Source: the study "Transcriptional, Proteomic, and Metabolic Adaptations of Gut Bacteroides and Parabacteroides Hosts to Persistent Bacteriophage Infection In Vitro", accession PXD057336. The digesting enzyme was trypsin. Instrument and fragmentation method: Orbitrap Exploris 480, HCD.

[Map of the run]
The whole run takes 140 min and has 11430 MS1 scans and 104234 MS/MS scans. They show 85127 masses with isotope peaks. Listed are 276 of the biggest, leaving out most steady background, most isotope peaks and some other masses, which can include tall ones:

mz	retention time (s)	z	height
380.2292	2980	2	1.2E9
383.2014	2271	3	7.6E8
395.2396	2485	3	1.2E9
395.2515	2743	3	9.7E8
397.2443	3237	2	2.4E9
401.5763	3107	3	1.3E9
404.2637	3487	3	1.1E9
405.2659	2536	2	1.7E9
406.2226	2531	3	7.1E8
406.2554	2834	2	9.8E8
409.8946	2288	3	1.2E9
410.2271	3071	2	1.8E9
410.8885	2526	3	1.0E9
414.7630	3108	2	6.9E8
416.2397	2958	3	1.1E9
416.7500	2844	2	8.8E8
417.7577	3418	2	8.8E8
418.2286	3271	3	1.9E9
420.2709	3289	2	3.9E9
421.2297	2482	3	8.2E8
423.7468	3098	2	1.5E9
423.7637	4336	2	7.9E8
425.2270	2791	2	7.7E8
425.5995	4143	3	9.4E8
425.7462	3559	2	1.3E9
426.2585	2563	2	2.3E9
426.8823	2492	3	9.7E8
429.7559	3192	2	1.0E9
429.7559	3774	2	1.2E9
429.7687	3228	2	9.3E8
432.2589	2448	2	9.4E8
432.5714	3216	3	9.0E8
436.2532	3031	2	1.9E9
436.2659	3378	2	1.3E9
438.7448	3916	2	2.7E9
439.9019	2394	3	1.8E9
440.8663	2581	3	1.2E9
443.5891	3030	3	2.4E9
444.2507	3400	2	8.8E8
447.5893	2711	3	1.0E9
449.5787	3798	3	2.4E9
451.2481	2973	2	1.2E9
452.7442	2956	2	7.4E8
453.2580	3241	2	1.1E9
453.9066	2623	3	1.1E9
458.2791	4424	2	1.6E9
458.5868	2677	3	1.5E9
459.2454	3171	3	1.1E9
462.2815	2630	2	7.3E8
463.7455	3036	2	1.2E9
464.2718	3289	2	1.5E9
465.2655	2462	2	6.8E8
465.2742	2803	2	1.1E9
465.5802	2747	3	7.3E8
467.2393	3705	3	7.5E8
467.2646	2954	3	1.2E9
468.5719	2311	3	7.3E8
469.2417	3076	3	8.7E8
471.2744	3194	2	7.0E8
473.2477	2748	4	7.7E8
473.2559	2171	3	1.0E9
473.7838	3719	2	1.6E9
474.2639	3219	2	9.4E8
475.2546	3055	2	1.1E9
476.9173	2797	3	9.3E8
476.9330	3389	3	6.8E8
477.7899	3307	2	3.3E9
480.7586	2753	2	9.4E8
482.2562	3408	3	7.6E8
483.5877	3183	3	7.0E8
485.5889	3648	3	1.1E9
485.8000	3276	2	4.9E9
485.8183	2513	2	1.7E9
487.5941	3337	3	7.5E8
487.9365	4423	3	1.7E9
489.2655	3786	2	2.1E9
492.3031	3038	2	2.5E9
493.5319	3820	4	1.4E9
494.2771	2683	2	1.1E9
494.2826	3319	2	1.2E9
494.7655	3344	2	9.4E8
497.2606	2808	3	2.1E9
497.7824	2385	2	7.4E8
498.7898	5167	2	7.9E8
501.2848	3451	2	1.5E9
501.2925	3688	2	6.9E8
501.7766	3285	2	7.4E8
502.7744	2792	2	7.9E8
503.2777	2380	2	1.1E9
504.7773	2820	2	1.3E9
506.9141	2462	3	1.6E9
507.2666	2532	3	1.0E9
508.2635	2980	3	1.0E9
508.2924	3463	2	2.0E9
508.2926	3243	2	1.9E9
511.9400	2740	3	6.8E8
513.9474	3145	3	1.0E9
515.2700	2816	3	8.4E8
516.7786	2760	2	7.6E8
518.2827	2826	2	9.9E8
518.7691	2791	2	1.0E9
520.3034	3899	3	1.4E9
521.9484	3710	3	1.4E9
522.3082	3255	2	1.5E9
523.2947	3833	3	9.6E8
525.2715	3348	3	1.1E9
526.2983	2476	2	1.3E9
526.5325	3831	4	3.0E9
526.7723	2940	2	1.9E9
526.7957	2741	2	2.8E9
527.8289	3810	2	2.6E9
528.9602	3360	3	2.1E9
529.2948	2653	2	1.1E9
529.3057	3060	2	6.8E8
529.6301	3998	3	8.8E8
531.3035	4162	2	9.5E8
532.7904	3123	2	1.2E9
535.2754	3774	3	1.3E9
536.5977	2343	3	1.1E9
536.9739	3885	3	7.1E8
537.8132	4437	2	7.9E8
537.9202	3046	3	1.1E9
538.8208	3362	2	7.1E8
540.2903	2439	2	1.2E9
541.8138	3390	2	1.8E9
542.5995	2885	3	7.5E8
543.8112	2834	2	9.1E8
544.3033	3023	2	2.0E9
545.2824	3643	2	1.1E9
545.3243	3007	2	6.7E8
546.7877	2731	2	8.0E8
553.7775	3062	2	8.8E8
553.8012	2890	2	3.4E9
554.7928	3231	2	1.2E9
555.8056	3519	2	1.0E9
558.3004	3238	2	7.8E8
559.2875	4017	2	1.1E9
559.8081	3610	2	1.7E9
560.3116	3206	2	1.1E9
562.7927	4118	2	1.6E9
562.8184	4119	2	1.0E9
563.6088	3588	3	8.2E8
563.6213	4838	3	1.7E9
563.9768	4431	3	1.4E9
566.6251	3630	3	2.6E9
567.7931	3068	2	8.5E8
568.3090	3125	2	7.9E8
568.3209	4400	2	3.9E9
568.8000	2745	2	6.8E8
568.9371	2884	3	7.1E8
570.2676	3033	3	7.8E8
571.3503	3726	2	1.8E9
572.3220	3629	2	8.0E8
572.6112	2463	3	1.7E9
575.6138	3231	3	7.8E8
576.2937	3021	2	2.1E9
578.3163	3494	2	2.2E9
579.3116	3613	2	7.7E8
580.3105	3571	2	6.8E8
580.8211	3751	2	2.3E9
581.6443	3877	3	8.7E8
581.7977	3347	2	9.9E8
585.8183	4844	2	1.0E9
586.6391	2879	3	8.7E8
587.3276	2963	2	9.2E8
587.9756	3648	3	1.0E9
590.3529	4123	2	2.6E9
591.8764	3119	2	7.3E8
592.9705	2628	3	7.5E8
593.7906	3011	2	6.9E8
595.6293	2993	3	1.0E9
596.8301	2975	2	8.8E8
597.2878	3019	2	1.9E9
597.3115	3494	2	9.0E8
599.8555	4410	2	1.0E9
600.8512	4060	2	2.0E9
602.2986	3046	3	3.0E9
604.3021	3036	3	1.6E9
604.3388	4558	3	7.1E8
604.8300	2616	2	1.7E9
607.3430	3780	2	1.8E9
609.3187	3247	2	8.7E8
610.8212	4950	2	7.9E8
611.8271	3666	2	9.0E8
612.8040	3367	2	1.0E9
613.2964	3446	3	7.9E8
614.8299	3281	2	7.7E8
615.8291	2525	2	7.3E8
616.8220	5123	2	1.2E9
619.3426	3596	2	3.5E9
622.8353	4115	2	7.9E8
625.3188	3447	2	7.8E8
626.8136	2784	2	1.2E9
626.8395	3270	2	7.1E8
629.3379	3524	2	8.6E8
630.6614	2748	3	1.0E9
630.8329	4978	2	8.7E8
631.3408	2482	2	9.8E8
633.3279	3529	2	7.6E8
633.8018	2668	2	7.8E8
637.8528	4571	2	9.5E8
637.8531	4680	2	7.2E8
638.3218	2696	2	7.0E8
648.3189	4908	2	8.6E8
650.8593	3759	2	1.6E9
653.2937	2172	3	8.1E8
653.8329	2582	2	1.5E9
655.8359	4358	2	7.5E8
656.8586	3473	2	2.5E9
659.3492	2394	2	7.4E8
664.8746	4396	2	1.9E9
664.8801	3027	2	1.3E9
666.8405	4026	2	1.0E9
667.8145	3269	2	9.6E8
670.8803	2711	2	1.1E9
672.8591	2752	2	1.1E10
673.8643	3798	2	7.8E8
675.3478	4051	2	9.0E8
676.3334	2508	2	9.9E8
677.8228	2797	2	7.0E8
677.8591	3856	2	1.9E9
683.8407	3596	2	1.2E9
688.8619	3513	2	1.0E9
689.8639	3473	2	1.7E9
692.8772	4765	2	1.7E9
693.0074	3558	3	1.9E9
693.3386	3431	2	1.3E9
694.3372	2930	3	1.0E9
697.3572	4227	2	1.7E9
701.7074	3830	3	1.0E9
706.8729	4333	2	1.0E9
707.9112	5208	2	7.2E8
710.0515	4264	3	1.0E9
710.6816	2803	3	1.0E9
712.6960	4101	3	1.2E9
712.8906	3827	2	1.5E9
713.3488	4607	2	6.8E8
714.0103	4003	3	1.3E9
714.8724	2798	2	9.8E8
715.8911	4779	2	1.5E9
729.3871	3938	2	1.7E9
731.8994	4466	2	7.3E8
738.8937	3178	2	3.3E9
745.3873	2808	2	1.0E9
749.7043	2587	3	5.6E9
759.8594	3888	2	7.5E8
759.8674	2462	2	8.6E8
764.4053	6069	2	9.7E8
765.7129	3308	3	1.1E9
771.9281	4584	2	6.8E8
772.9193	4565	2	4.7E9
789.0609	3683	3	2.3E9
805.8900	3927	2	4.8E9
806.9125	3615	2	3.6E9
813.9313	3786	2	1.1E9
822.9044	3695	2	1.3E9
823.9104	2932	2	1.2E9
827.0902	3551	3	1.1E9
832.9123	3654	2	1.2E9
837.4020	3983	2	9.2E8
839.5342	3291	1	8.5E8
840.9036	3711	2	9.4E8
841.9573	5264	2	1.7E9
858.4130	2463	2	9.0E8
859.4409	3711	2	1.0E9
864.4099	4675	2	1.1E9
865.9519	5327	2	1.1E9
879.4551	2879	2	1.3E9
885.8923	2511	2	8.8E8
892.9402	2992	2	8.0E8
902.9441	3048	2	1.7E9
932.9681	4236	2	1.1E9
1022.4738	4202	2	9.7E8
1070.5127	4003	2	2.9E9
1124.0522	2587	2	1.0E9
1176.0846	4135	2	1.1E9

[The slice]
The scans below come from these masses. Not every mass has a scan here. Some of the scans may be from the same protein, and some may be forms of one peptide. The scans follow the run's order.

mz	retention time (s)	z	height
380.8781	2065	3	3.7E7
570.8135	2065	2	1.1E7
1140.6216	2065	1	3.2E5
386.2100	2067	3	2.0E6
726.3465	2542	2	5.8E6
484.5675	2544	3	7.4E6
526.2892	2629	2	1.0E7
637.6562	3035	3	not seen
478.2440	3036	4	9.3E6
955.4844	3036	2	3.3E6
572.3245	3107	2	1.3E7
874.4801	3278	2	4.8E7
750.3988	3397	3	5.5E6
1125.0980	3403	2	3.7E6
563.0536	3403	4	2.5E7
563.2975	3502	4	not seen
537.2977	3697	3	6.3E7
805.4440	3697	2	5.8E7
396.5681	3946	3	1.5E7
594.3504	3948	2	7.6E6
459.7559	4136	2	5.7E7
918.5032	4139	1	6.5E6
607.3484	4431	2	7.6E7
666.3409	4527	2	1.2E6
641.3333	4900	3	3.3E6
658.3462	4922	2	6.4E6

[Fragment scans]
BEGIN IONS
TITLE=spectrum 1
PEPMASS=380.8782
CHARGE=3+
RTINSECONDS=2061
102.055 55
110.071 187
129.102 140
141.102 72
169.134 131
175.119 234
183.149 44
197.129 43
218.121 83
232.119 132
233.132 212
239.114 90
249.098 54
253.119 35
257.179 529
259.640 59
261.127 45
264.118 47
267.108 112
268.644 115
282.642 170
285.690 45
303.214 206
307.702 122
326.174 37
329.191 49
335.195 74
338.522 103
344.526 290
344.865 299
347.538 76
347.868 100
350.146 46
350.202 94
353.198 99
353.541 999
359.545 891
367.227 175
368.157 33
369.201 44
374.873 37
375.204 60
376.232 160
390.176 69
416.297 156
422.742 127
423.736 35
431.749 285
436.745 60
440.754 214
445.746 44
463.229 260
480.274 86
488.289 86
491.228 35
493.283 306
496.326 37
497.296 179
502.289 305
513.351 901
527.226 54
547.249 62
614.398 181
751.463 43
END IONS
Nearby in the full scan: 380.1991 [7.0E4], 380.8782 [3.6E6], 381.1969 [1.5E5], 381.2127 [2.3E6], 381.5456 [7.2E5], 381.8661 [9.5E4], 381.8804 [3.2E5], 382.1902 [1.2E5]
Peaks accounted for: 175.119: y(1); 303.214: y(2); 416.297: y(3); 513.351: y(4); 257.179: y(4)++; 614.398: y(5); 307.702: y(5)++; 751.463: y(6); 376.232: y(6)++; 440.754: y(7)++; 497.296: y(8)++; 261.127: b(2); 527.226: b(4); 264.118: b(4)++; 496.326: y(4)-NH3; 367.227: y(6)-H2O++; 431.749: y(7)-H2O++; 488.289: y(8)-H2O++; 197.129: b(2)-CH4SO; 326.174: b(3)-CH4SO; 463.229: b(4)-CH4SO; 233.132: a(2); 359.545: precursor-CH4SO+++; 374.873: precursor-H2O+++; 375.204: precursor-NH3+++; 239.114: internal-HT; 249.098: internal-EH-H2O; 267.108: internal-EH; 350.146: internal-EHT-H2O; 368.157: internal-EHT; 102.055: immonium E; 110.071: immonium H
Hits:
#1 M[+15.9949]LEHTPIKR - 99%
Source protein: SDR family NAD(P)-dependent oxidoreductase (DWZ95_06220, A0A415NCQ8, Bacteroides intestinalis)

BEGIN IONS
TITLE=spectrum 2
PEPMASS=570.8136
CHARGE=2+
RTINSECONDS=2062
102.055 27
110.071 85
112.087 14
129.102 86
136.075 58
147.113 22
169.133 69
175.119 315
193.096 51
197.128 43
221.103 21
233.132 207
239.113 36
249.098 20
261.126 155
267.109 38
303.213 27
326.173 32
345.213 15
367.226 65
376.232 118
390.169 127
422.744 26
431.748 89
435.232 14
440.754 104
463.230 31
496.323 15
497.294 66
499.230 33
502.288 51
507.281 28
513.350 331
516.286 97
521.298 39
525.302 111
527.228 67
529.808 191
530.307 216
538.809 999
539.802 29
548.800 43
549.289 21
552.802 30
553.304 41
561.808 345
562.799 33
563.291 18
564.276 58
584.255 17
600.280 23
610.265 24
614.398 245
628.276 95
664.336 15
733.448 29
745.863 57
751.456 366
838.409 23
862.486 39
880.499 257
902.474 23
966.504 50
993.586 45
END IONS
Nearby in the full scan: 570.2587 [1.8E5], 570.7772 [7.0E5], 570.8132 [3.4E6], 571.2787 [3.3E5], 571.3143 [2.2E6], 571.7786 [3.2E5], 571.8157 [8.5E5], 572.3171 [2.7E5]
Same neutral mass as scan 1, at another charge and at about the same time. Shared peaks include that scan's y(1), y(2), y(4), y(5), y(6), y(6)++, y(7)++ and y(8)++.
Peaks accounted for: 175.119: y(1); 303.213: y(2); 513.350: y(4); 614.398: y(5); 751.456: y(6); 376.232: y(6)++; 880.499: y(7); 440.754: y(7)++; 993.586: y(8); 497.294: y(8)++; 261.126: b(2); 390.169: b(3); 527.228: b(4); 628.276: b(5); 838.409: b(7); 966.504: b(8); 496.323: y(4)-NH3; 733.448: y(6)-H2O; 367.226: y(6)-H2O++; 862.486: y(7)-H2O; 431.748: y(7)-H2O++; 197.128: b(2)-CH4SO; 326.173: b(3)-CH4SO; 463.230: b(4)-CH4SO; 564.276: b(5)-CH4SO; 610.265: b(5)-H2O; 233.132: a(2); 499.230: a(4); 600.280: a(5); 538.809: precursor-CH4SO++; 561.808: precursor-H2O++; 221.103: internal-HT-H2O; 239.113: internal-HT; 249.098: internal-EH-H2O; 267.109: internal-EH; 102.055: immonium E; 110.071: immonium H; 112.087: immonium R-NH3
Hits:
#1 M[+15.9949]LEHTPIKR - 99%
Source protein: SDR family NAD(P)-dependent oxidoreductase (DWZ95_06220, A0A415NCQ8, Bacteroides intestinalis)

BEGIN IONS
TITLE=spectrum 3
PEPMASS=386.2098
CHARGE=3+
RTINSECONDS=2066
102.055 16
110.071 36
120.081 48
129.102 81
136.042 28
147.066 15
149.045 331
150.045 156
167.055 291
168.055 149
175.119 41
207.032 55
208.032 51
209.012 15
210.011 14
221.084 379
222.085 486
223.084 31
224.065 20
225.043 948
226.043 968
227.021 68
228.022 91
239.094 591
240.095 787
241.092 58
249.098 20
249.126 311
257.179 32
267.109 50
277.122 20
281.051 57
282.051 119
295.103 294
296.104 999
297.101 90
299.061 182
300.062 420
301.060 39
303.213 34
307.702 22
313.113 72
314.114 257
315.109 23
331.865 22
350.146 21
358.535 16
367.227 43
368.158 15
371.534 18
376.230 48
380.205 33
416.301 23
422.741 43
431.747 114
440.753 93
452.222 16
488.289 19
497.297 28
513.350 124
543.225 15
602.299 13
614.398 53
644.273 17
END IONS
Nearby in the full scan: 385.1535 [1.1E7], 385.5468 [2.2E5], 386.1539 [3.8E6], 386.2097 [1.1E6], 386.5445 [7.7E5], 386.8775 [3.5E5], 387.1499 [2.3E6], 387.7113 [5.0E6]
Peaks accounted for: 175.119: y(1); 303.213: y(2); 416.301: y(3); 513.350: y(4); 257.179: y(4)++; 614.398: y(5); 307.702: y(5)++; 376.230: y(6)++; 440.753: y(7)++; 497.297: y(8)++; 331.865: y(8)+++; 277.122: b(2); 543.225: b(4); 644.273: b(5); 367.227: y(6)-H2O++; 431.747: y(7)-H2O++; 488.289: y(8)-H2O++; 136.042: a(1); 249.126: a(2); 380.205: precursor-H2O+++; 102.055: immonium E; 110.071: immonium H
Hits:
#1 M[+31.9898]LEHTPIKR - 40%
Source protein: SDR family NAD(P)-dependent oxidoreductase (DWZ95_06220, A0A415NCQ8, Bacteroides intestinalis), if the peptide is right

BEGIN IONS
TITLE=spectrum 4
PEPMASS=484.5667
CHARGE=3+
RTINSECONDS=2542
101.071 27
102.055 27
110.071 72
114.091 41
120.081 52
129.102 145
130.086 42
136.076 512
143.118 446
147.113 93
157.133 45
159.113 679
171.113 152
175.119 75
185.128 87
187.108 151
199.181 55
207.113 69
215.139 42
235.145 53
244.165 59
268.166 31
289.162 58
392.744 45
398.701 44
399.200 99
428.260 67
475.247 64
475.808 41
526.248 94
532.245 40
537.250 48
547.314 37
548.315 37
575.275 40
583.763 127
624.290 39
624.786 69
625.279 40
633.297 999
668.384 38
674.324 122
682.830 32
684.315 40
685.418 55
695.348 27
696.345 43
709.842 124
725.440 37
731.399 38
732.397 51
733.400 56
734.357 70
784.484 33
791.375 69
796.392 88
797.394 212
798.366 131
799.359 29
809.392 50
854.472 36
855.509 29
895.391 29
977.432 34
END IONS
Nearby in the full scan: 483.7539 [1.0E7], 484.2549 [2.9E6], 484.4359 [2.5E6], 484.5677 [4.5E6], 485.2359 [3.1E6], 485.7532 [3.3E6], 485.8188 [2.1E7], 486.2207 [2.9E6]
Peaks accounted for: 175.119: y(1); 289.162: y(2); 532.245: y(4); 895.391: y(7); 526.248: y(8)++; 583.763: y(9)++; 633.297: y(10)++; 682.830: y(11)++; 187.108: b(2); 624.290: y(10)-H2O++; 624.786: y(10)-NH3++; 674.324: y(11)-NH3++; 268.166: b(3)-H2O; 159.113: a(2); 102.055: immonium E; 120.081: immonium F
Hits:
#1 SVVDRFSENENR - 99%
Source protein: M23 family peptidase (DWZ95_18480, A0A415N1W3, Bacteroides intestinalis)

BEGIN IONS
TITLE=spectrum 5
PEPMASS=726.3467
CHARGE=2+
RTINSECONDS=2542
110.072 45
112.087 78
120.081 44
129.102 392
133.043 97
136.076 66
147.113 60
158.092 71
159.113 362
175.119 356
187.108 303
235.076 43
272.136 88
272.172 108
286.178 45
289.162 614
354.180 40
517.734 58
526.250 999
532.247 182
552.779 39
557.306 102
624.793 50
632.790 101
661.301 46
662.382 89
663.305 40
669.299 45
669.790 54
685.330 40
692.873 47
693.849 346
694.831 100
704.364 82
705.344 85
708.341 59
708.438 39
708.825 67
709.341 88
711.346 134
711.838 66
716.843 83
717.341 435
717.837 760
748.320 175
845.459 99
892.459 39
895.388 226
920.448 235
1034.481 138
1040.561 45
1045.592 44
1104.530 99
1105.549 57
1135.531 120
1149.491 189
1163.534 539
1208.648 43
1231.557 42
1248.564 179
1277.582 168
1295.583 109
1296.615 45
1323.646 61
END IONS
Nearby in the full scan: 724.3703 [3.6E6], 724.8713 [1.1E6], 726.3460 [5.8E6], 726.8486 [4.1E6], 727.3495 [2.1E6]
Same neutral mass as scan 4, at another charge and at about the same time. Recurring here: scan 4's b(2), y(1), y(2), y(4), y(7) and y(8)++.
Peaks accounted for: 175.119: y(1); 289.162: y(2); 532.247: y(4); 661.301: y(5); 748.320: y(6); 895.388: y(7); 526.250: y(8)++; 187.108: b(2); 286.178: b(3); 557.306: b(5); 704.364: b(6); 920.448: b(8); 1034.481: b(9); 1163.534: b(10); 1277.582: b(11); 158.092: y(1)-NH3; 272.136: y(2)-NH3; 517.734: y(8)-NH3++; 1149.491: y(9)-NH3; 1248.564: y(10)-NH3; 624.793: y(10)-NH3++; 159.113: a(2); 892.459: a(8); 1135.531: a(10); 717.341: precursor-H2O++; 717.837: precursor-NH3++; 112.087: immonium R-NH3; 120.081: immonium F
Hits:
#1 SVVDRFSENENR - 99%
Source protein: M23 family peptidase (DWZ95_18480, A0A415N1W3, Bacteroides intestinalis)

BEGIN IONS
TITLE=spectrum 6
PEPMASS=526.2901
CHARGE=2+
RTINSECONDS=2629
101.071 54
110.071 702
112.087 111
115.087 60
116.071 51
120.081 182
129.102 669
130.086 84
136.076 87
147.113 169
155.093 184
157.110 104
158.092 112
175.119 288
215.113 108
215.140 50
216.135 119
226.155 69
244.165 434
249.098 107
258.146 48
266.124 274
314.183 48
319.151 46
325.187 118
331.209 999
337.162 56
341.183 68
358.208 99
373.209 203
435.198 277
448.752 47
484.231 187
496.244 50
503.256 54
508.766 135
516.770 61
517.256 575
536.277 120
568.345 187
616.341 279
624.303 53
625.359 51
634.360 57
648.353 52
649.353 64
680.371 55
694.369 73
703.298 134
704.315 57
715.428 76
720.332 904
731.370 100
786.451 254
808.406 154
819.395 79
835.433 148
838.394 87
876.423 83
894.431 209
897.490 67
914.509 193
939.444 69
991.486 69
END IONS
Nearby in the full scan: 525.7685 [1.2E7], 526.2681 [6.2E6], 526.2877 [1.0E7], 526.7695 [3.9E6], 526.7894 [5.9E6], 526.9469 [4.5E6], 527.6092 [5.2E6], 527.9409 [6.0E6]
Peaks accounted for: 147.113: y(1); 244.165: y(2); 358.208: y(3); 568.345: y(5); 786.451: y(7); 914.509: y(8); 266.124: b(2); 337.162: b(3); 484.231: b(4); 694.369: b(6); 808.406: b(7); 129.102: y(1)-H2O; 130.086: y(1)-NH3; 226.155: y(2)-H2O; 341.183: y(3)-NH3; 897.490: y(8)-NH3; 249.098: b(2)-NH3; 319.151: b(3)-H2O; 325.187: internal-PLN; 101.071: immonium Q; 110.071: immonium H; 120.081: immonium F
Hits:
#1 HQAFPLNPK - 99%
Source protein: M23 family peptidase (DWZ95_18480, A0A415N1W3, Bacteroides intestinalis)
Apparently also in the isolation window: RYDLGDVGR [z=2] - 175.119: y(1); 331.209: y(3); 435.198: b(3); 503.256: y(5); 616.341: y(6); 720.332: b(6); 731.370: y(7); 819.395: b(7); 876.423: b(8); 894.431: y(8)

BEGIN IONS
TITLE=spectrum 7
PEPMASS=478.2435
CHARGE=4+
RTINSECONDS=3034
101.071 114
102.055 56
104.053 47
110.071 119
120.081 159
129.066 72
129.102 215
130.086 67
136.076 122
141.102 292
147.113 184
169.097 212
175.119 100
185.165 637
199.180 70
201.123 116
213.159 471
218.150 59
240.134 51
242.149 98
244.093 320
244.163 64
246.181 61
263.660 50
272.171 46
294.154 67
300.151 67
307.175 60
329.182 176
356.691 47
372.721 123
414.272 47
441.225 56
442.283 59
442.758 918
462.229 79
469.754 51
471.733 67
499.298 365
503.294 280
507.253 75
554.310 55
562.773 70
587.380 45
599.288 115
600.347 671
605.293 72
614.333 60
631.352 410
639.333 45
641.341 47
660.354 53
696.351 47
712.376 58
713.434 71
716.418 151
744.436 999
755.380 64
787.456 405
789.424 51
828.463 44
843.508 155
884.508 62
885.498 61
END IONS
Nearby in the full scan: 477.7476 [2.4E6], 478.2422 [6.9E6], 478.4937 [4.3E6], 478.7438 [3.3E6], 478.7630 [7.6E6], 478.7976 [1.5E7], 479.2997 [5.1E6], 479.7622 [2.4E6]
Peaks accounted for: 175.119: y(1); 462.229: y(4); 599.288: y(5); 300.151: y(5)++; 712.376: y(6); 356.691: y(6)++; 471.733: y(8)++; 507.253: y(9)++; 294.154: b(3); 441.225: b(4); 554.310: b(5); 641.341: b(6); 562.773: y(10)-NH3++; 129.102: a(2); 101.071: immonium Q; 102.055: immonium E; 110.071: immonium H; 120.081: immonium F
Hits:
#1 GVHFLSQQATELHEASR - 90%
Source protein: Probable cysteine desulfurase (sufS, A0A6N2X1K2, Bacteroides intestinalis)
Apparently also in the isolation window: AGDITGGLPR [z=2] - 129.066: b(2); 244.093: b(3); 272.171: y(2); 499.298: y(5); 600.347: y(6); 713.434: y(7); 828.463: y(8)

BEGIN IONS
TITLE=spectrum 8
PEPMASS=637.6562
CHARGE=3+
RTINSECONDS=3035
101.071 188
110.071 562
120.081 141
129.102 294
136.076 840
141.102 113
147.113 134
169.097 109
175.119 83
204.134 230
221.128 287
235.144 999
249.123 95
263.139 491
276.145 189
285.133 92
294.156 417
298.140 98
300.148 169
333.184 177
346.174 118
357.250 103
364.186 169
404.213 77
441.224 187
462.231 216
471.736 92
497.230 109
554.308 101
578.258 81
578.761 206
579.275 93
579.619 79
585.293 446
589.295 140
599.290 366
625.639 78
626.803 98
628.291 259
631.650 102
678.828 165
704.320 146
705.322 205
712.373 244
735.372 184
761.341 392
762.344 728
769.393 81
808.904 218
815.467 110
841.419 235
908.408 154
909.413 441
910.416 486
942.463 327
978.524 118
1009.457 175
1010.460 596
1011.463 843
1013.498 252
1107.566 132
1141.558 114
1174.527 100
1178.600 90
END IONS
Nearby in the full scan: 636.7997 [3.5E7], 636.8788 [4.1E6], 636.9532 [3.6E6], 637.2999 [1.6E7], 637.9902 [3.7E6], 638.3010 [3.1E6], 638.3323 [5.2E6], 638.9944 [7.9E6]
Peaks accounted for: 175.119: y(1); 333.184: y(3); 462.231: y(4); 599.290: y(5); 300.148: y(5)++; 712.373: y(6); 841.419: y(7); 942.463: y(8); 471.736: y(8)++; 1013.498: y(9); 1141.558: y(10); 678.828: y(12)++; 735.372: y(13)++; 808.904: y(14)++; 585.293: y(15)+++; 294.156: b(3); 441.224: b(4); 554.308: b(5); 769.393: b(7); 626.803: y(11)-NH3++; 276.145: b(3)-H2O; 129.102: a(2); 631.650: precursor-NH3+++; 101.071: immonium Q; 110.071: immonium H; 120.081: immonium F
Hits:
#1 GVHFLSQQATELHEASR as its M+1 isotope - 99%
Source protein: Probable cysteine desulfurase (sufS, A0A6N2X1K2, Bacteroides intestinalis)

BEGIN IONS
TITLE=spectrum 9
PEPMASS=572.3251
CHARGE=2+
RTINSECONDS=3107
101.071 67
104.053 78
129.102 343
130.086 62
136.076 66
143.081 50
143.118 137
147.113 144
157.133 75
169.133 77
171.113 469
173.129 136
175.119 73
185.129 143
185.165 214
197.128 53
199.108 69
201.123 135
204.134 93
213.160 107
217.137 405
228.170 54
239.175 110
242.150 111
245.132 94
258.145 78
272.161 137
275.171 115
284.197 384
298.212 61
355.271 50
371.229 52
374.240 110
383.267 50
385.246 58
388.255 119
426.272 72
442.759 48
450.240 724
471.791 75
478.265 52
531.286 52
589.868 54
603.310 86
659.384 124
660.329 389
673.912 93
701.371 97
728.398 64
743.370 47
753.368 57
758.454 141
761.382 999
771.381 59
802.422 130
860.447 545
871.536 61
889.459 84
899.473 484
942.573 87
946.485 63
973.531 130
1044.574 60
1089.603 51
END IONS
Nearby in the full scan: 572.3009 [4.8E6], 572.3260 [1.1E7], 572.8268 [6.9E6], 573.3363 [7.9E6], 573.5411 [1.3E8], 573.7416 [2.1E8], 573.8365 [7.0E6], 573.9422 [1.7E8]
Peaks accounted for: 147.113: y(1); 204.134: y(2); 374.240: y(4); 603.310: y(7); 660.329: y(8); 761.382: y(9); 860.447: y(10); 973.531: y(11); 1044.574: y(12); 171.113: b(2); 284.197: b(3); 383.267: b(4); 129.102: y(1)-H2O; 130.086: y(1)-NH3; 743.370: y(9)-H2O; 478.265: y(11)-H2O++; 143.118: a(2); 355.271: a(4); 258.145: internal-VTG; 371.229: internal-IVTG
Hits:
#1 VAIVTGGGDGIGK - 90%
Source protein: SDR family NAD(P)-dependent oxidoreductase (DWZ95_06220, A0A415NCQ8, Bacteroides intestinalis)
Apparently also in the isolation window: SLALVKDQLR [z=2] - 175.119: y(1); 201.123: b(2); 272.161: b(3); 385.246: b(4); 531.286: y(4); 659.384: y(5); 758.454: y(6); 871.536: y(7); 942.573: y(8)

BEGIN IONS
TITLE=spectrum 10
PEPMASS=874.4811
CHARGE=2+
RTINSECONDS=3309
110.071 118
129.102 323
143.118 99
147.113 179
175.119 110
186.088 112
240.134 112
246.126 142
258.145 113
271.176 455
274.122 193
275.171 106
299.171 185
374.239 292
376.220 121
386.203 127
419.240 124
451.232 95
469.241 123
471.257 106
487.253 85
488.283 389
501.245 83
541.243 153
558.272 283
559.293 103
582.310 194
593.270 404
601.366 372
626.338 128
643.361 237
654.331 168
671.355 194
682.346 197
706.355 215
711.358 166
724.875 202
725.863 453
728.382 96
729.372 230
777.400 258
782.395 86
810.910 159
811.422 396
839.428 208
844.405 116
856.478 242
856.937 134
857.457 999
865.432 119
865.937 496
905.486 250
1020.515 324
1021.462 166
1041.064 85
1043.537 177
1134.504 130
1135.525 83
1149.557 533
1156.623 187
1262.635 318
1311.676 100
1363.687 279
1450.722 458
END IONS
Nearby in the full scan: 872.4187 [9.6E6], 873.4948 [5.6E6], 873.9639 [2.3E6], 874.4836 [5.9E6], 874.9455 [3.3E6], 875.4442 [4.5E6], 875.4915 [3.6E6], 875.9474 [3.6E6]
Peaks accounted for: no ion series assigned
Hits: not identified

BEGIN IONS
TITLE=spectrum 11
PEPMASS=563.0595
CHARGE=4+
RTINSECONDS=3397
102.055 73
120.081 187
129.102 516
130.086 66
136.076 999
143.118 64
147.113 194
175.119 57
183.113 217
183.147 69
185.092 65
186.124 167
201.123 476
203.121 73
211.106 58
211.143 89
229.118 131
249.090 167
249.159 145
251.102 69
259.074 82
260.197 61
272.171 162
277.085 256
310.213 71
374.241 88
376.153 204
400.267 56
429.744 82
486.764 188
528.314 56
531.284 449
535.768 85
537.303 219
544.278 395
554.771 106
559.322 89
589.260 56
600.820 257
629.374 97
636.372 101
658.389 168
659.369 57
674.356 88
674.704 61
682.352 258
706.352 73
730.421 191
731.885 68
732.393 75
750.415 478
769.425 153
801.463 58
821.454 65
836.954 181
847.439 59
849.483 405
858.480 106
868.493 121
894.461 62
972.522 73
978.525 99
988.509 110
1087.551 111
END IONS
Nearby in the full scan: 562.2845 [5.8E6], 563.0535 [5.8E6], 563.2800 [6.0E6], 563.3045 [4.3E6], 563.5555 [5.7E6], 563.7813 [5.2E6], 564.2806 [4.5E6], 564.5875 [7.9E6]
Peaks accounted for: 175.119: y(1); 272.171: y(2); 400.267: y(3); 629.374: y(5); 730.421: y(6); 801.463: y(7); 858.480: y(8); 429.744: y(8)++; 972.522: y(9); 486.764: y(9)++; 1087.551: y(10); 544.278: y(10)++; 600.820: y(11)++; 682.352: y(12)++; 731.885: y(13)++; 836.954: y(15)++; 229.118: b(2); 674.356: b(6); 535.768: y(10)-NH3++; 211.106: b(2)-H2O; 769.425: b(7)-H2O; 868.493: b(8)-H2O; 102.055: a(1); 201.123: a(2); 183.147: internal-PL-CO; 186.124: internal-GK; 211.143: internal-PL; 310.213: internal-PLV; 136.076: immonium Y; 732.393: y(13)++ 13C
Hits:
#1 EVYGKPLVYLDNGATTQKPR - 90%
Source protein: Probable cysteine desulfurase (sufS, A0A6N2X1K2, Bacteroides intestinalis)

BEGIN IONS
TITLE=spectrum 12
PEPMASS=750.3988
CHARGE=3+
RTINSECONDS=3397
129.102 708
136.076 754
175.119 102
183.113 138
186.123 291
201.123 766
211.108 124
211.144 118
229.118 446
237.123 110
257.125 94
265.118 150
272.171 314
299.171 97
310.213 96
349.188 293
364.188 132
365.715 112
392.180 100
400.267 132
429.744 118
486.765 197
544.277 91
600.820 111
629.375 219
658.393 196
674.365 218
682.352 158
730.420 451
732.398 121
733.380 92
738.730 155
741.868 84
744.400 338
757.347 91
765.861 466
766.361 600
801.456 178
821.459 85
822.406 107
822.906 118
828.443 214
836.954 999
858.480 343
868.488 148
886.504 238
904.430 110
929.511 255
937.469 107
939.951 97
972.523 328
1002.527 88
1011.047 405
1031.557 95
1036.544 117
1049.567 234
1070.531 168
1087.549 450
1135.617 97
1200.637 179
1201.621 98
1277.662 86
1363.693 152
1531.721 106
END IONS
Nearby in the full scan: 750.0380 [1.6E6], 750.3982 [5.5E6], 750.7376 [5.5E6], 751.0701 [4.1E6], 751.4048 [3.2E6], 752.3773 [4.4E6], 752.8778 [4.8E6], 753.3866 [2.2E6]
Same neutral mass as scan 11, at another charge and at about the same time. The peaks in common include that scan's y(8)++, y(9), y(9)++, y(10), y(10)++, y(11)++, y(12)++ and y(15)++.
Peaks accounted for: 175.119: y(1); 272.171: y(2); 400.267: y(3); 629.375: y(5); 730.420: y(6); 365.715: y(6)++; 801.456: y(7); 858.480: y(8); 429.744: y(8)++; 972.523: y(9); 486.765: y(9)++; 1087.549: y(10); 544.277: y(10)++; 1200.637: y(11); 600.820: y(11)++; 1363.693: y(12); 682.352: y(12)++; 836.954: y(15)++; 929.511: y(17)++; 1011.047: y(18)++; 674.365: y(18)+++; 229.118: b(2); 392.180: b(3); 886.504: b(8); 1049.567: b(9); 1070.531: y(10)-NH3; 828.443: y(15)-NH3++; 1002.527: y(18)-NH3++; 211.108: b(2)-H2O; 868.488: b(8)-H2O; 1031.557: b(9)-H2O; 201.123: a(2); 364.188: a(3); 744.400: precursor-H2O+++; 186.123: internal-GK; 211.144: internal-PL; 310.213: internal-PLV; 349.188: internal-YGK; 136.076: immonium Y
Hits:
#1 EVYGKPLVYLDNGATTQKPR - 90%
Source protein: Probable cysteine desulfurase (sufS, A0A6N2X1K2, Bacteroides intestinalis)

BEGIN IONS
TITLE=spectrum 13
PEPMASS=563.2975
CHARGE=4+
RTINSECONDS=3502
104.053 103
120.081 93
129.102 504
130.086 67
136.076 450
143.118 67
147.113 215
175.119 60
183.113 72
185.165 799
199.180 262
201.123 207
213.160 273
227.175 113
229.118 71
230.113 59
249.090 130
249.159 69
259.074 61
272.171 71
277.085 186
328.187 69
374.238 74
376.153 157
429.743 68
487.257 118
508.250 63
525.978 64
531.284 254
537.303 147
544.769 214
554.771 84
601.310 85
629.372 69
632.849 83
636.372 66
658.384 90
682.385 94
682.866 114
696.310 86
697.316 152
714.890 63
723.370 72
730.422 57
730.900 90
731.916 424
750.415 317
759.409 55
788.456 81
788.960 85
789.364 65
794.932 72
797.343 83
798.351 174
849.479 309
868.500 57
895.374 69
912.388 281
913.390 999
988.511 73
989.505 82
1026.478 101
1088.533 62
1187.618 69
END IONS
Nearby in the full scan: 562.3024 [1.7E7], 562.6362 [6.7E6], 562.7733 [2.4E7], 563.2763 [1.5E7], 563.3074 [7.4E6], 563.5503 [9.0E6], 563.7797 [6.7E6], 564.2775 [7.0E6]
Against scan 11, the neutral mass is about 0.95 Da heavier. The peaks in common include scan 11's b(2), y(1), y(2), y(5), y(6) and y(8)++. Moved by the same mass, divided by the ion's charge: that scan's y(11)++ to 601.310.
Peaks accounted for: 175.119: y(1); 272.171: y(2); 629.372: y(5); 730.422: y(6); 429.743: y(8)++; 487.257: y(9)++; 1088.533: y(10); 544.769: y(10)++; 601.310: y(11)++; 229.118: b(2); 723.370: y(13)-H2O++; 868.500: b(8)-H2O; 201.123: a(2); 136.076: immonium Y
Hits:
#1 EVYGKPLVYLDN[+0.9840]GATTQKPR - 90%
Source protein: Probable cysteine desulfurase (sufS, A0A6N2X1K2, Bacteroides intestinalis)

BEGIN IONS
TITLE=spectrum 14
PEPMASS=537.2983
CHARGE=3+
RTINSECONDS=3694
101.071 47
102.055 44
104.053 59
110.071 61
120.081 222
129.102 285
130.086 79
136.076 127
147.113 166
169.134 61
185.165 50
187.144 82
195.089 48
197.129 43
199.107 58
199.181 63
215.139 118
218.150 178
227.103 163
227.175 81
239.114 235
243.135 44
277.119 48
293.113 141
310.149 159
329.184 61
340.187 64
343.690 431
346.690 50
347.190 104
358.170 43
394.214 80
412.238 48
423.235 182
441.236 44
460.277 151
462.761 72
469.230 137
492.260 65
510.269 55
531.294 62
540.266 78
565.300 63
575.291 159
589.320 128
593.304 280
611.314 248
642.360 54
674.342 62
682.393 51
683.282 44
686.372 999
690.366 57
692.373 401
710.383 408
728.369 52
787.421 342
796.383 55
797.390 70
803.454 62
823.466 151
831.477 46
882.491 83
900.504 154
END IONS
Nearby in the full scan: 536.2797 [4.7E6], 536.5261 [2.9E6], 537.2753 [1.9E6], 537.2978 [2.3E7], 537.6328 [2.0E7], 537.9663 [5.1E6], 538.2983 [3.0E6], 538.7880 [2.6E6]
Peaks accounted for: 147.113: y(1); 218.150: y(2); 347.190: y(3); 460.277: y(4); 589.320: y(5); 686.372: y(6); 343.690: y(6)++; 787.421: y(7); 394.214: y(7)++; 900.504: y(8); 239.114: b(2); 310.149: b(3); 423.235: b(4); 510.269: b(5); 611.314: b(6); 710.383: b(7); 823.466: b(8); 412.238: b(8)++; 462.761: b(9)++; 129.102: y(1)-H2O; 130.086: y(1)-NH3; 329.184: y(3)-H2O; 882.491: y(8)-H2O; 642.360: y(12)-NH3++; 492.260: b(5)-H2O; 593.304: b(6)-H2O; 692.373: b(7)-H2O; 346.690: b(7)-H2O++; 682.393: a(7); 531.294: precursor-H2O+++; 187.144: internal-LT-CO; 197.129: internal-LT-H2O; 199.107: internal-TP; 215.139: internal-LT; 227.103: internal-PE; 243.135: internal-EI; 340.187: internal-PEI; 441.236: internal-LTPE; 469.230: internal-PEIE; 540.266: internal-PEIEA; 102.055: immonium E; 110.071: immonium H
Hits:
#1 THALSTVLTPEIEAK - 99%
Source protein: SDR family NAD(P)-dependent oxidoreductase (DWZ95_06220, A0A415NCQ8, Bacteroides intestinalis)

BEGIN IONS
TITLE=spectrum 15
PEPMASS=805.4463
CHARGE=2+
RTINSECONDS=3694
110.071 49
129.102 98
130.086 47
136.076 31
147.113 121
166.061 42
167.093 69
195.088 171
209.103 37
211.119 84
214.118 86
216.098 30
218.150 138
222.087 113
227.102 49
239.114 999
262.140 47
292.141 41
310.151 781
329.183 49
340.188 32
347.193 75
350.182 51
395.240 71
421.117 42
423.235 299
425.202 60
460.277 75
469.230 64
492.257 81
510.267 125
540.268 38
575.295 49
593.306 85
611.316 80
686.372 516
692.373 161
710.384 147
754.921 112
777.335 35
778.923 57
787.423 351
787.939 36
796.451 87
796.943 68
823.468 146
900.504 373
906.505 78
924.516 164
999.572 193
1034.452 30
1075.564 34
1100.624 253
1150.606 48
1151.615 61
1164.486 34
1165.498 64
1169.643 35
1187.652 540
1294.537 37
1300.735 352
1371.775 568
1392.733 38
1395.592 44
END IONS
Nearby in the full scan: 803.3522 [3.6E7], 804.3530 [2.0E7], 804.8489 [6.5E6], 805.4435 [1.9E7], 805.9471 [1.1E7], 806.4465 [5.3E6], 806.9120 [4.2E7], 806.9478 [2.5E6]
Same neutral mass as scan 14, at another charge and at about the same time. Recurring here: that scan's b(8), y(1), y(2), y(3), y(4), y(6), y(7) and y(8).
Peaks accounted for: 147.113: y(1); 218.150: y(2); 347.193: y(3); 460.277: y(4); 686.372: y(6); 787.423: y(7); 900.504: y(8); 999.572: y(9); 1100.624: y(10); 1187.652: y(11); 1300.735: y(12); 1371.775: y(13); 754.921: y(14)++; 239.114: b(2); 310.151: b(3); 423.235: b(4); 510.267: b(5); 611.316: b(6); 710.384: b(7); 823.468: b(8); 924.516: b(9); 1150.606: b(11); 1392.733: b(13); 129.102: y(1)-H2O; 130.086: y(1)-NH3; 329.183: y(3)-H2O; 1169.643: y(11)-H2O; 292.141: b(3)-H2O; 492.257: b(5)-H2O; 593.306: b(6)-H2O; 692.373: b(7)-H2O; 906.505: b(9)-H2O; 211.119: a(2); 395.240: a(4); 209.103: internal-HA; 227.102: internal-PE; 340.188: internal-PEI; 469.230: internal-PEIE; 540.268: internal-PEIEA; 110.071: immonium H; 1151.615: b(11) 13C
Hits:
#1 THALSTVLTPEIEAK - 99%
Source protein: SDR family NAD(P)-dependent oxidoreductase (DWZ95_06220, A0A415NCQ8, Bacteroides intestinalis)

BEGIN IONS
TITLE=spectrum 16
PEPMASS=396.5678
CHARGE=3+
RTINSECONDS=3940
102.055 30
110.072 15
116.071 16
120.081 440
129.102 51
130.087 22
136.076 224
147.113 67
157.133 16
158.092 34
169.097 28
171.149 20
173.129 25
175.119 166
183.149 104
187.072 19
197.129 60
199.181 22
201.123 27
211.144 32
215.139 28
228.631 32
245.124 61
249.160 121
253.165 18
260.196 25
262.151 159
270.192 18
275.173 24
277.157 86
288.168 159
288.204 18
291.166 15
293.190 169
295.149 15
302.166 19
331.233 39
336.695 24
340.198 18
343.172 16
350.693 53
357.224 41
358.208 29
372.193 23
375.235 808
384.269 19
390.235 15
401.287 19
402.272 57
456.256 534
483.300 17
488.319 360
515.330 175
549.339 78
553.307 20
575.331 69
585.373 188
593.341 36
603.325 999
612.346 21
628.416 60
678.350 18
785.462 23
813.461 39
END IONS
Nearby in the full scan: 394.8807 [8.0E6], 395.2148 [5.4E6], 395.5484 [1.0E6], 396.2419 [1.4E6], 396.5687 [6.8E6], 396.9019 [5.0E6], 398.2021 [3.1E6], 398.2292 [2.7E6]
Peaks accounted for: 175.119: y(1); 262.151: y(2); 375.235: y(3); 488.319: y(4); 585.373: y(5); 293.190: y(5)++; 270.192: b(2); 456.256: b(4); 228.631: b(4)++; 603.325: b(5); 302.166: b(5)++; 350.693: b(6)++; 813.461: b(7); 158.092: y(1)-NH3; 245.124: y(2)-NH3; 357.224: y(3)-H2O; 358.208: y(3)-NH3; 253.165: b(2)-NH3; 575.331: a(5); 785.462: a(7); 173.129: internal-LS-CO; 183.149: internal-PI-CO; 187.072: internal-AD; 201.123: internal-LS; 211.144: internal-PI; 343.172: internal-RAD; 120.081: immonium F
Hits:
#1 IRADFPILSR - 99%
Source protein: Probable cysteine desulfurase (sufS, A0A6N2X1K2, Bacteroides intestinalis)

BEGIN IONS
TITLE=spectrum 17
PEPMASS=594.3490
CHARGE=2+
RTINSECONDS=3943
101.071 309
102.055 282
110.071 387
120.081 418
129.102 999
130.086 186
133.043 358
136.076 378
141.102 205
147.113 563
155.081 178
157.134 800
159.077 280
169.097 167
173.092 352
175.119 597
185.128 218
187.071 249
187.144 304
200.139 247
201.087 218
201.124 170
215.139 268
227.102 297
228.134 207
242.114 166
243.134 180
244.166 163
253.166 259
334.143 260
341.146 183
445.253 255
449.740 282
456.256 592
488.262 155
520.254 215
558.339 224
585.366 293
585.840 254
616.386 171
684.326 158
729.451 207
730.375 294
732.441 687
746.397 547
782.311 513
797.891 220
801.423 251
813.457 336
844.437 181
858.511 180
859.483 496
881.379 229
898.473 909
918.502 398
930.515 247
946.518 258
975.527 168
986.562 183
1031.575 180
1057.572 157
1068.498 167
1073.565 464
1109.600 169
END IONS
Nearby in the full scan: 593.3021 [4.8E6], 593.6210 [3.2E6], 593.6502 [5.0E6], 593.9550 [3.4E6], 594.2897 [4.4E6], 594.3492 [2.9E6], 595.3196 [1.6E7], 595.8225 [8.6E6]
The same neutral mass as scan 16, at another charge and at about the same time. Recurring here: that scan's b(4), b(7), y(1) and y(5).
Peaks accounted for: 175.119: y(1); 585.366: y(5); 732.441: y(6); 918.502: y(8); 456.256: b(4); 813.457: b(7); 1057.572: y(9)-NH3; 253.166: b(2)-NH3; 585.840: precursor-NH3++; 120.081: immonium F
Hits:
#1 IRADFPILSR - 99%
Source protein: Probable cysteine desulfurase (sufS, A0A6N2X1K2, Bacteroides intestinalis)
Apparently also in the isolation window: HLGPDM[+15.9949]DVPAGDIGVGGR [z=3] - 445.253: y(5); 520.254: b(5); 558.339: y(6); 782.311: b(7); 801.423: y(9); 881.379: b(8); 898.473: y(10)

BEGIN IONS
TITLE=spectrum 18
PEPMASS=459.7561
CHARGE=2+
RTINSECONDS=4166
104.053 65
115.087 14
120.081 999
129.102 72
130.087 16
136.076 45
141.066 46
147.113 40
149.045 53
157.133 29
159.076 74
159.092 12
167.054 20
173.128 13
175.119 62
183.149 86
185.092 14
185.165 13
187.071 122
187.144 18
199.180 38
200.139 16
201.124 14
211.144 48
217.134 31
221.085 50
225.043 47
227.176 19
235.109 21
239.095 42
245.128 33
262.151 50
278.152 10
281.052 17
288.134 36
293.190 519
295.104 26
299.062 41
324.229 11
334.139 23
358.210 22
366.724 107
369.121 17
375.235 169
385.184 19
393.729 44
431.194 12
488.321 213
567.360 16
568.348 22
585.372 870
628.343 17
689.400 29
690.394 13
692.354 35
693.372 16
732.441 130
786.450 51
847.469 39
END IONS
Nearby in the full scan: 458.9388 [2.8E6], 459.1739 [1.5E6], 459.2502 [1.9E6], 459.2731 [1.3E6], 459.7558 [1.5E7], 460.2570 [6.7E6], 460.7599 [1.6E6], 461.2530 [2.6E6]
Against scan 16, this peptide measures about 269.18 Da lighter. The peaks in common include that scan's y(1), y(2), y(3), y(4), y(5) and y(5)++. Shifted by that mass: scan 16's b(4) to 187.071 (b(2) here), b(5) to 334.139 (b(3) here).
Peaks accounted for: 175.119: y(1); 262.151: y(2); 375.235: y(3); 488.321: y(4); 585.372: y(5); 293.190: y(5)++; 732.441: y(6); 366.724: y(6)++; 847.469: y(7); 187.071: b(2); 334.139: b(3); 431.194: b(4); 245.128: y(2)-NH3; 358.210: y(3)-NH3; 567.360: y(5)-H2O; 568.348: y(5)-NH3; 159.076: a(2); 173.128: internal-LS-CO; 183.149: internal-PI-CO; 199.180: internal-IL-CO; 201.124: internal-LS; 211.144: internal-PI; 227.176: internal-IL; 324.229: internal-PIL; 120.081: immonium F
Hits:
#1 ADFPILSR - 99%
Source protein: Probable cysteine desulfurase (sufS, A0A6N2X1K2, Bacteroides intestinalis)

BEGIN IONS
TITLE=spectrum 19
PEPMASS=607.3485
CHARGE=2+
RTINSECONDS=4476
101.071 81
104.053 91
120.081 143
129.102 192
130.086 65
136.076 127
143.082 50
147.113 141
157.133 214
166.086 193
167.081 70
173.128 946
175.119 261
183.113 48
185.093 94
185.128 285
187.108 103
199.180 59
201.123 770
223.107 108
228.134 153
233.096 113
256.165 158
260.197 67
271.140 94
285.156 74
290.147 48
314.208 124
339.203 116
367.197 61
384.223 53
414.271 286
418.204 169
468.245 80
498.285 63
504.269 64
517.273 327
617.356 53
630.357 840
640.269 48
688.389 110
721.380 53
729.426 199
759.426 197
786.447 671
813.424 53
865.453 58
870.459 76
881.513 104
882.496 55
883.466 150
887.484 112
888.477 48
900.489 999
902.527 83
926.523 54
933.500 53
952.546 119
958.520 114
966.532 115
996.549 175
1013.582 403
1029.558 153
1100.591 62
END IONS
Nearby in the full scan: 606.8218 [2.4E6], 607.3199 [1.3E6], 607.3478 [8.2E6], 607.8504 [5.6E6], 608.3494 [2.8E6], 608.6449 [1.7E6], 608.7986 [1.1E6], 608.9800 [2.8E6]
Peaks accounted for: no ion series assigned
Hits: not identified
Several fragments fit a peptide of similar m/z: SLLNGVLVQDR [z=2] - 175.119: y(1); 201.123: b(2); 290.147: y(2); 314.208: b(3); 418.204: y(3); 517.273: y(4); 630.357: y(5); 729.426: y(6); 786.447: y(7); 900.489: y(8)

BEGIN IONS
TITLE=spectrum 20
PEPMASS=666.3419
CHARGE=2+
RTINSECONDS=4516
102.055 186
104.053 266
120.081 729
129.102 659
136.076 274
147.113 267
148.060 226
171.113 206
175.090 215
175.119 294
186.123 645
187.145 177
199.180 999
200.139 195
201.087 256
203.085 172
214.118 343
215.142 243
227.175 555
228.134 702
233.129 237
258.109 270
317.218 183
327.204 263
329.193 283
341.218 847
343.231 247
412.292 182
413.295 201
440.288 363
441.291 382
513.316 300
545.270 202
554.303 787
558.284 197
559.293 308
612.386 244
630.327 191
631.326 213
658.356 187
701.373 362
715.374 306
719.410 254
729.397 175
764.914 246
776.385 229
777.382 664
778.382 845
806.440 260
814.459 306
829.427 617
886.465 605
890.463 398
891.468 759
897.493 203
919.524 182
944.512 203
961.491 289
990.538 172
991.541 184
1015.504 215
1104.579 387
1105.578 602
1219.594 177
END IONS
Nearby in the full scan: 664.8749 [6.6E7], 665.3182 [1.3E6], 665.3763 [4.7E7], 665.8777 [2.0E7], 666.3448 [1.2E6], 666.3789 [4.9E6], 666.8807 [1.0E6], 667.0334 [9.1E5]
Peaks accounted for: 175.119: y(1); 329.193: y(3); 554.303: y(5); 701.373: y(6); 814.459: y(7); 961.491: y(8); 201.087: b(2); 258.109: b(3); 778.382: b(7); 897.493: y(8)-CH4SO; 102.055: immonium E; 104.053: immonium M; 120.081: immonium F
Hits:
#1 AEGIM[+15.9949]LFPQPGR - 99%
Source protein: M23 family peptidase (DWZ95_18480, A0A415N1W3, Bacteroides intestinalis)

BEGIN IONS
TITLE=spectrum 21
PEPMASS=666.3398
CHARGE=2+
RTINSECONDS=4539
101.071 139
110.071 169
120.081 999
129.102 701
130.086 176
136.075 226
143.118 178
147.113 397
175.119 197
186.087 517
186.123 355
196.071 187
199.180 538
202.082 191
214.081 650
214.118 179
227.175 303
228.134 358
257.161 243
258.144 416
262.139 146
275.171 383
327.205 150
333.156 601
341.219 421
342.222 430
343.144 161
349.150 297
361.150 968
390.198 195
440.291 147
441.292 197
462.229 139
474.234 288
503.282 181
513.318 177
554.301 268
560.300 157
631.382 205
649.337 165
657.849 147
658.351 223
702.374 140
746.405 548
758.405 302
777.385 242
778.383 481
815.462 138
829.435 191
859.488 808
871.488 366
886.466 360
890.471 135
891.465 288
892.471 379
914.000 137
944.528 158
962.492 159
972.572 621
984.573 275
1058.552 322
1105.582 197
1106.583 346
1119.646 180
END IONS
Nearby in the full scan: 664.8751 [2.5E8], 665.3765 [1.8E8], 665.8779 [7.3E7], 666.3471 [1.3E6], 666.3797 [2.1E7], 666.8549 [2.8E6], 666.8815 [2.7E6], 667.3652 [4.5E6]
The same precursor as scan 20 and at about the same time. Recurring here: that scan's b(7), y(1) and y(5).
Peaks accounted for: 175.119: y(1); 554.301: y(5); 778.383: b(7); 101.071: immonium Q; 120.081: immonium F
Hits:
#1 AEGIM[+15.9949]LFPQPGR - 60%
Source protein: M23 family peptidase (DWZ95_18480, A0A415N1W3, Bacteroides intestinalis), if the peptide is right

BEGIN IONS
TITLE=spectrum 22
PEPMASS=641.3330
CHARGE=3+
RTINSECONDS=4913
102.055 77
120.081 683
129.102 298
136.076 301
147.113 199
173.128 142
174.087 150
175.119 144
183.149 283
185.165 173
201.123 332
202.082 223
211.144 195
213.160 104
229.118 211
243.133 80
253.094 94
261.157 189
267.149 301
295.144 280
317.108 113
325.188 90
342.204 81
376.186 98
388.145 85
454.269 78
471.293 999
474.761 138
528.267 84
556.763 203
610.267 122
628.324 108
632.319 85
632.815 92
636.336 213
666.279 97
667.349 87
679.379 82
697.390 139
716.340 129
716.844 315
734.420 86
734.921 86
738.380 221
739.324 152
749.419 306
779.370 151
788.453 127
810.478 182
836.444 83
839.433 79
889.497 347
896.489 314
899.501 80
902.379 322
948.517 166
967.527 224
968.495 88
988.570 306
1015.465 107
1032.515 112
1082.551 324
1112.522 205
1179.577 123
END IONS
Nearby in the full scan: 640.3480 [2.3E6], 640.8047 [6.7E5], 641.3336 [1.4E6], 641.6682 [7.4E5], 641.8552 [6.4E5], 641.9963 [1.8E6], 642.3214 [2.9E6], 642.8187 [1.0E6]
Peaks accounted for: 175.119: y(1); 610.267: y(4); 739.324: y(5); 902.379: y(6); 1015.465: y(7); 1112.522: y(8); 556.763: y(8)++; 697.390: b(7); 810.478: b(8); 454.269: b(9)++; 679.379: b(7)-H2O; 889.497: b(9)-H2O; 102.055: immonium E; 120.081: immonium F; 136.076: immonium Y
Hits:
#1 AAKPEISIPLYEQFC[+57.0215]R - 90%
Source protein: D-aminoacyl-tRNA deacylase (dtd, A0A6N2WX57, Bacteroides intestinalis)
Apparently also in the isolation window: NSDAFIENVFK [z=2] - 147.113: y(1); 202.082: b(2); 317.108: b(3); 388.145: b(4); 636.336: y(5); 749.419: y(6); 896.489: y(7); 967.527: y(8); 1082.551: y(9)

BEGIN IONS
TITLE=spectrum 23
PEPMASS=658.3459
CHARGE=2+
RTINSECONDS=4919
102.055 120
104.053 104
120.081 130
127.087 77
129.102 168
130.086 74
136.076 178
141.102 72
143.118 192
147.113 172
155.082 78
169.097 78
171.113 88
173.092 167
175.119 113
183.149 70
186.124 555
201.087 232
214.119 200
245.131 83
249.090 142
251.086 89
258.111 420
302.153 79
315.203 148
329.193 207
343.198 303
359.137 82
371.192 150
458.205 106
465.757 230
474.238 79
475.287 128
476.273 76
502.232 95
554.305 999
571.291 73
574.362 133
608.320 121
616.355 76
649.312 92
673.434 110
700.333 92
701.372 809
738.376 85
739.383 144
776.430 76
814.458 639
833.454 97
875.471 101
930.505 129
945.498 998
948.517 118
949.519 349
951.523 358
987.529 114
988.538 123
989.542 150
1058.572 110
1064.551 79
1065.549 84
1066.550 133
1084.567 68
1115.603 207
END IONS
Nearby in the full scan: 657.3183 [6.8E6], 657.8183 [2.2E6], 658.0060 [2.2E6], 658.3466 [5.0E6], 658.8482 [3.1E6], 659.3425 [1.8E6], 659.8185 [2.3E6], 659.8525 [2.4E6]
Compared with scan 20, this peptide measures about 15.99 Da lighter. Recurring here: that scan's b(2), b(3), y(1), y(3), y(5), y(6) and y(7). Moved by the same mass: that scan's y(8) to 945.498.
Peaks accounted for: 175.119: y(1); 329.193: y(3); 554.305: y(5); 701.372: y(6); 814.458: y(7); 945.498: y(8); 1058.572: y(9); 1115.603: y(10); 201.087: b(2); 258.111: b(3); 371.192: b(4); 502.232: b(5); 173.092: a(2); 343.198: a(4); 474.238: a(5); 127.087: internal-PG-CO; 143.118: internal-GI-CO; 155.082: internal-PG; 171.113: internal-GI; 245.131: internal-IM; 302.153: internal-GIM; 102.055: immonium E; 104.053: immonium M; 120.081: immonium F
Hits:
#1 AEGIMLFPQPGR - 99%
Source protein: M23 family peptidase (DWZ95_18480, A0A415N1W3, Bacteroides intestinalis)
Apparently also in the isolation window: NVPC[+57.0215]TVIEAGPC[+57.0215]VVTQVK [z=3] - 147.113: y(1); 214.119: b(2); 475.287: y(4); 833.454: y(7); 930.505: y(8); 987.529: y(9)

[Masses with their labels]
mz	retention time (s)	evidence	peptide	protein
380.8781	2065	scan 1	M[+15.9949]LEHTPIKR	SDR family NAD(P)-dependent oxidoreductase (A0A415NCQ8)
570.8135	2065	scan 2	M[+15.9949]LEHTPIKR	SDR family NAD(P)-dependent oxidoreductase (A0A415NCQ8)
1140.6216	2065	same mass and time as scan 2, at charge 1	M[+15.9949]LEHTPIKR	SDR family NAD(P)-dependent oxidoreductase (A0A415NCQ8)
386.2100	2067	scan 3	M[+31.9898]LEHTPIKR (only a guess)	SDR family NAD(P)-dependent oxidoreductase (A0A415NCQ8), if the peptide is right
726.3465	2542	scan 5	SVVDRFSENENR	M23 family peptidase (A0A415N1W3)
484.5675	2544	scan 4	SVVDRFSENENR	M23 family peptidase (A0A415N1W3)
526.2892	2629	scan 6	HQAFPLNPK	M23 family peptidase (A0A415N1W3)
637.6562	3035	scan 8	GVHFLSQQATELHEASR as its M+1 isotope	sufS
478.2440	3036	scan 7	GVHFLSQQATELHEASR	sufS
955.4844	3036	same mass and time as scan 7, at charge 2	GVHFLSQQATELHEASR	sufS
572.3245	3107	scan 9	VAIVTGGGDGIGK	SDR family NAD(P)-dependent oxidoreductase (A0A415NCQ8)
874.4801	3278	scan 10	not assigned	-
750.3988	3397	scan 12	EVYGKPLVYLDNGATTQKPR	sufS
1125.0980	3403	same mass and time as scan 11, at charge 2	EVYGKPLVYLDNGATTQKPR	sufS
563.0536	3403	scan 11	EVYGKPLVYLDNGATTQKPR	sufS
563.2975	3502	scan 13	EVYGKPLVYLDN[+0.9840]GATTQKPR	sufS
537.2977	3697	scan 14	THALSTVLTPEIEAK	SDR family NAD(P)-dependent oxidoreductase (A0A415NCQ8)
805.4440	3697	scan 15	THALSTVLTPEIEAK	SDR family NAD(P)-dependent oxidoreductase (A0A415NCQ8)
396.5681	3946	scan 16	IRADFPILSR	sufS
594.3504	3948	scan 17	IRADFPILSR	sufS
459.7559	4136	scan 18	ADFPILSR	sufS
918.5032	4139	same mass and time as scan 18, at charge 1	ADFPILSR	sufS
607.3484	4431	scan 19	not assigned	-
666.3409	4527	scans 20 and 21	AEGIM[+15.9949]LFPQPGR	M23 family peptidase (A0A415N1W3)
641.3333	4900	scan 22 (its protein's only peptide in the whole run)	AAKPEISIPLYEQFC[+57.0215]R	dtd (rests on one peptide)
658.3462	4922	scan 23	AEGIMLFPQPGR	M23 family peptidase (A0A415N1W3)

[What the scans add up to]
- Scans 1, 2, 9, 14 and 15: 3 peptides of SDR family NAD(P)-dependent oxidoreductase (DWZ95_06220, A0A415NCQ8, Bacteroides intestinalis). These scans cover residues 13-25 and 197-220 of its 258 residues. Scan 3 may belong here too.
- Scans 4, 5, 6, 20 and 23: 3 peptides of M23 family peptidase (DWZ95_18480, A0A415N1W3, Bacteroides intestinalis). These scans cover residues 192-203, 212-220 and 263-274 of its 557 residues. Scan 21 may belong here too.
- Scans 7, 8, 11, 12, 13, 16, 17 and 18: 4 peptides of Probable cysteine desulfurase (sufS, A0A6N2X1K2, Bacteroides intestinalis). These scans cover residues 7-36 and 56-72 of its 404 residues.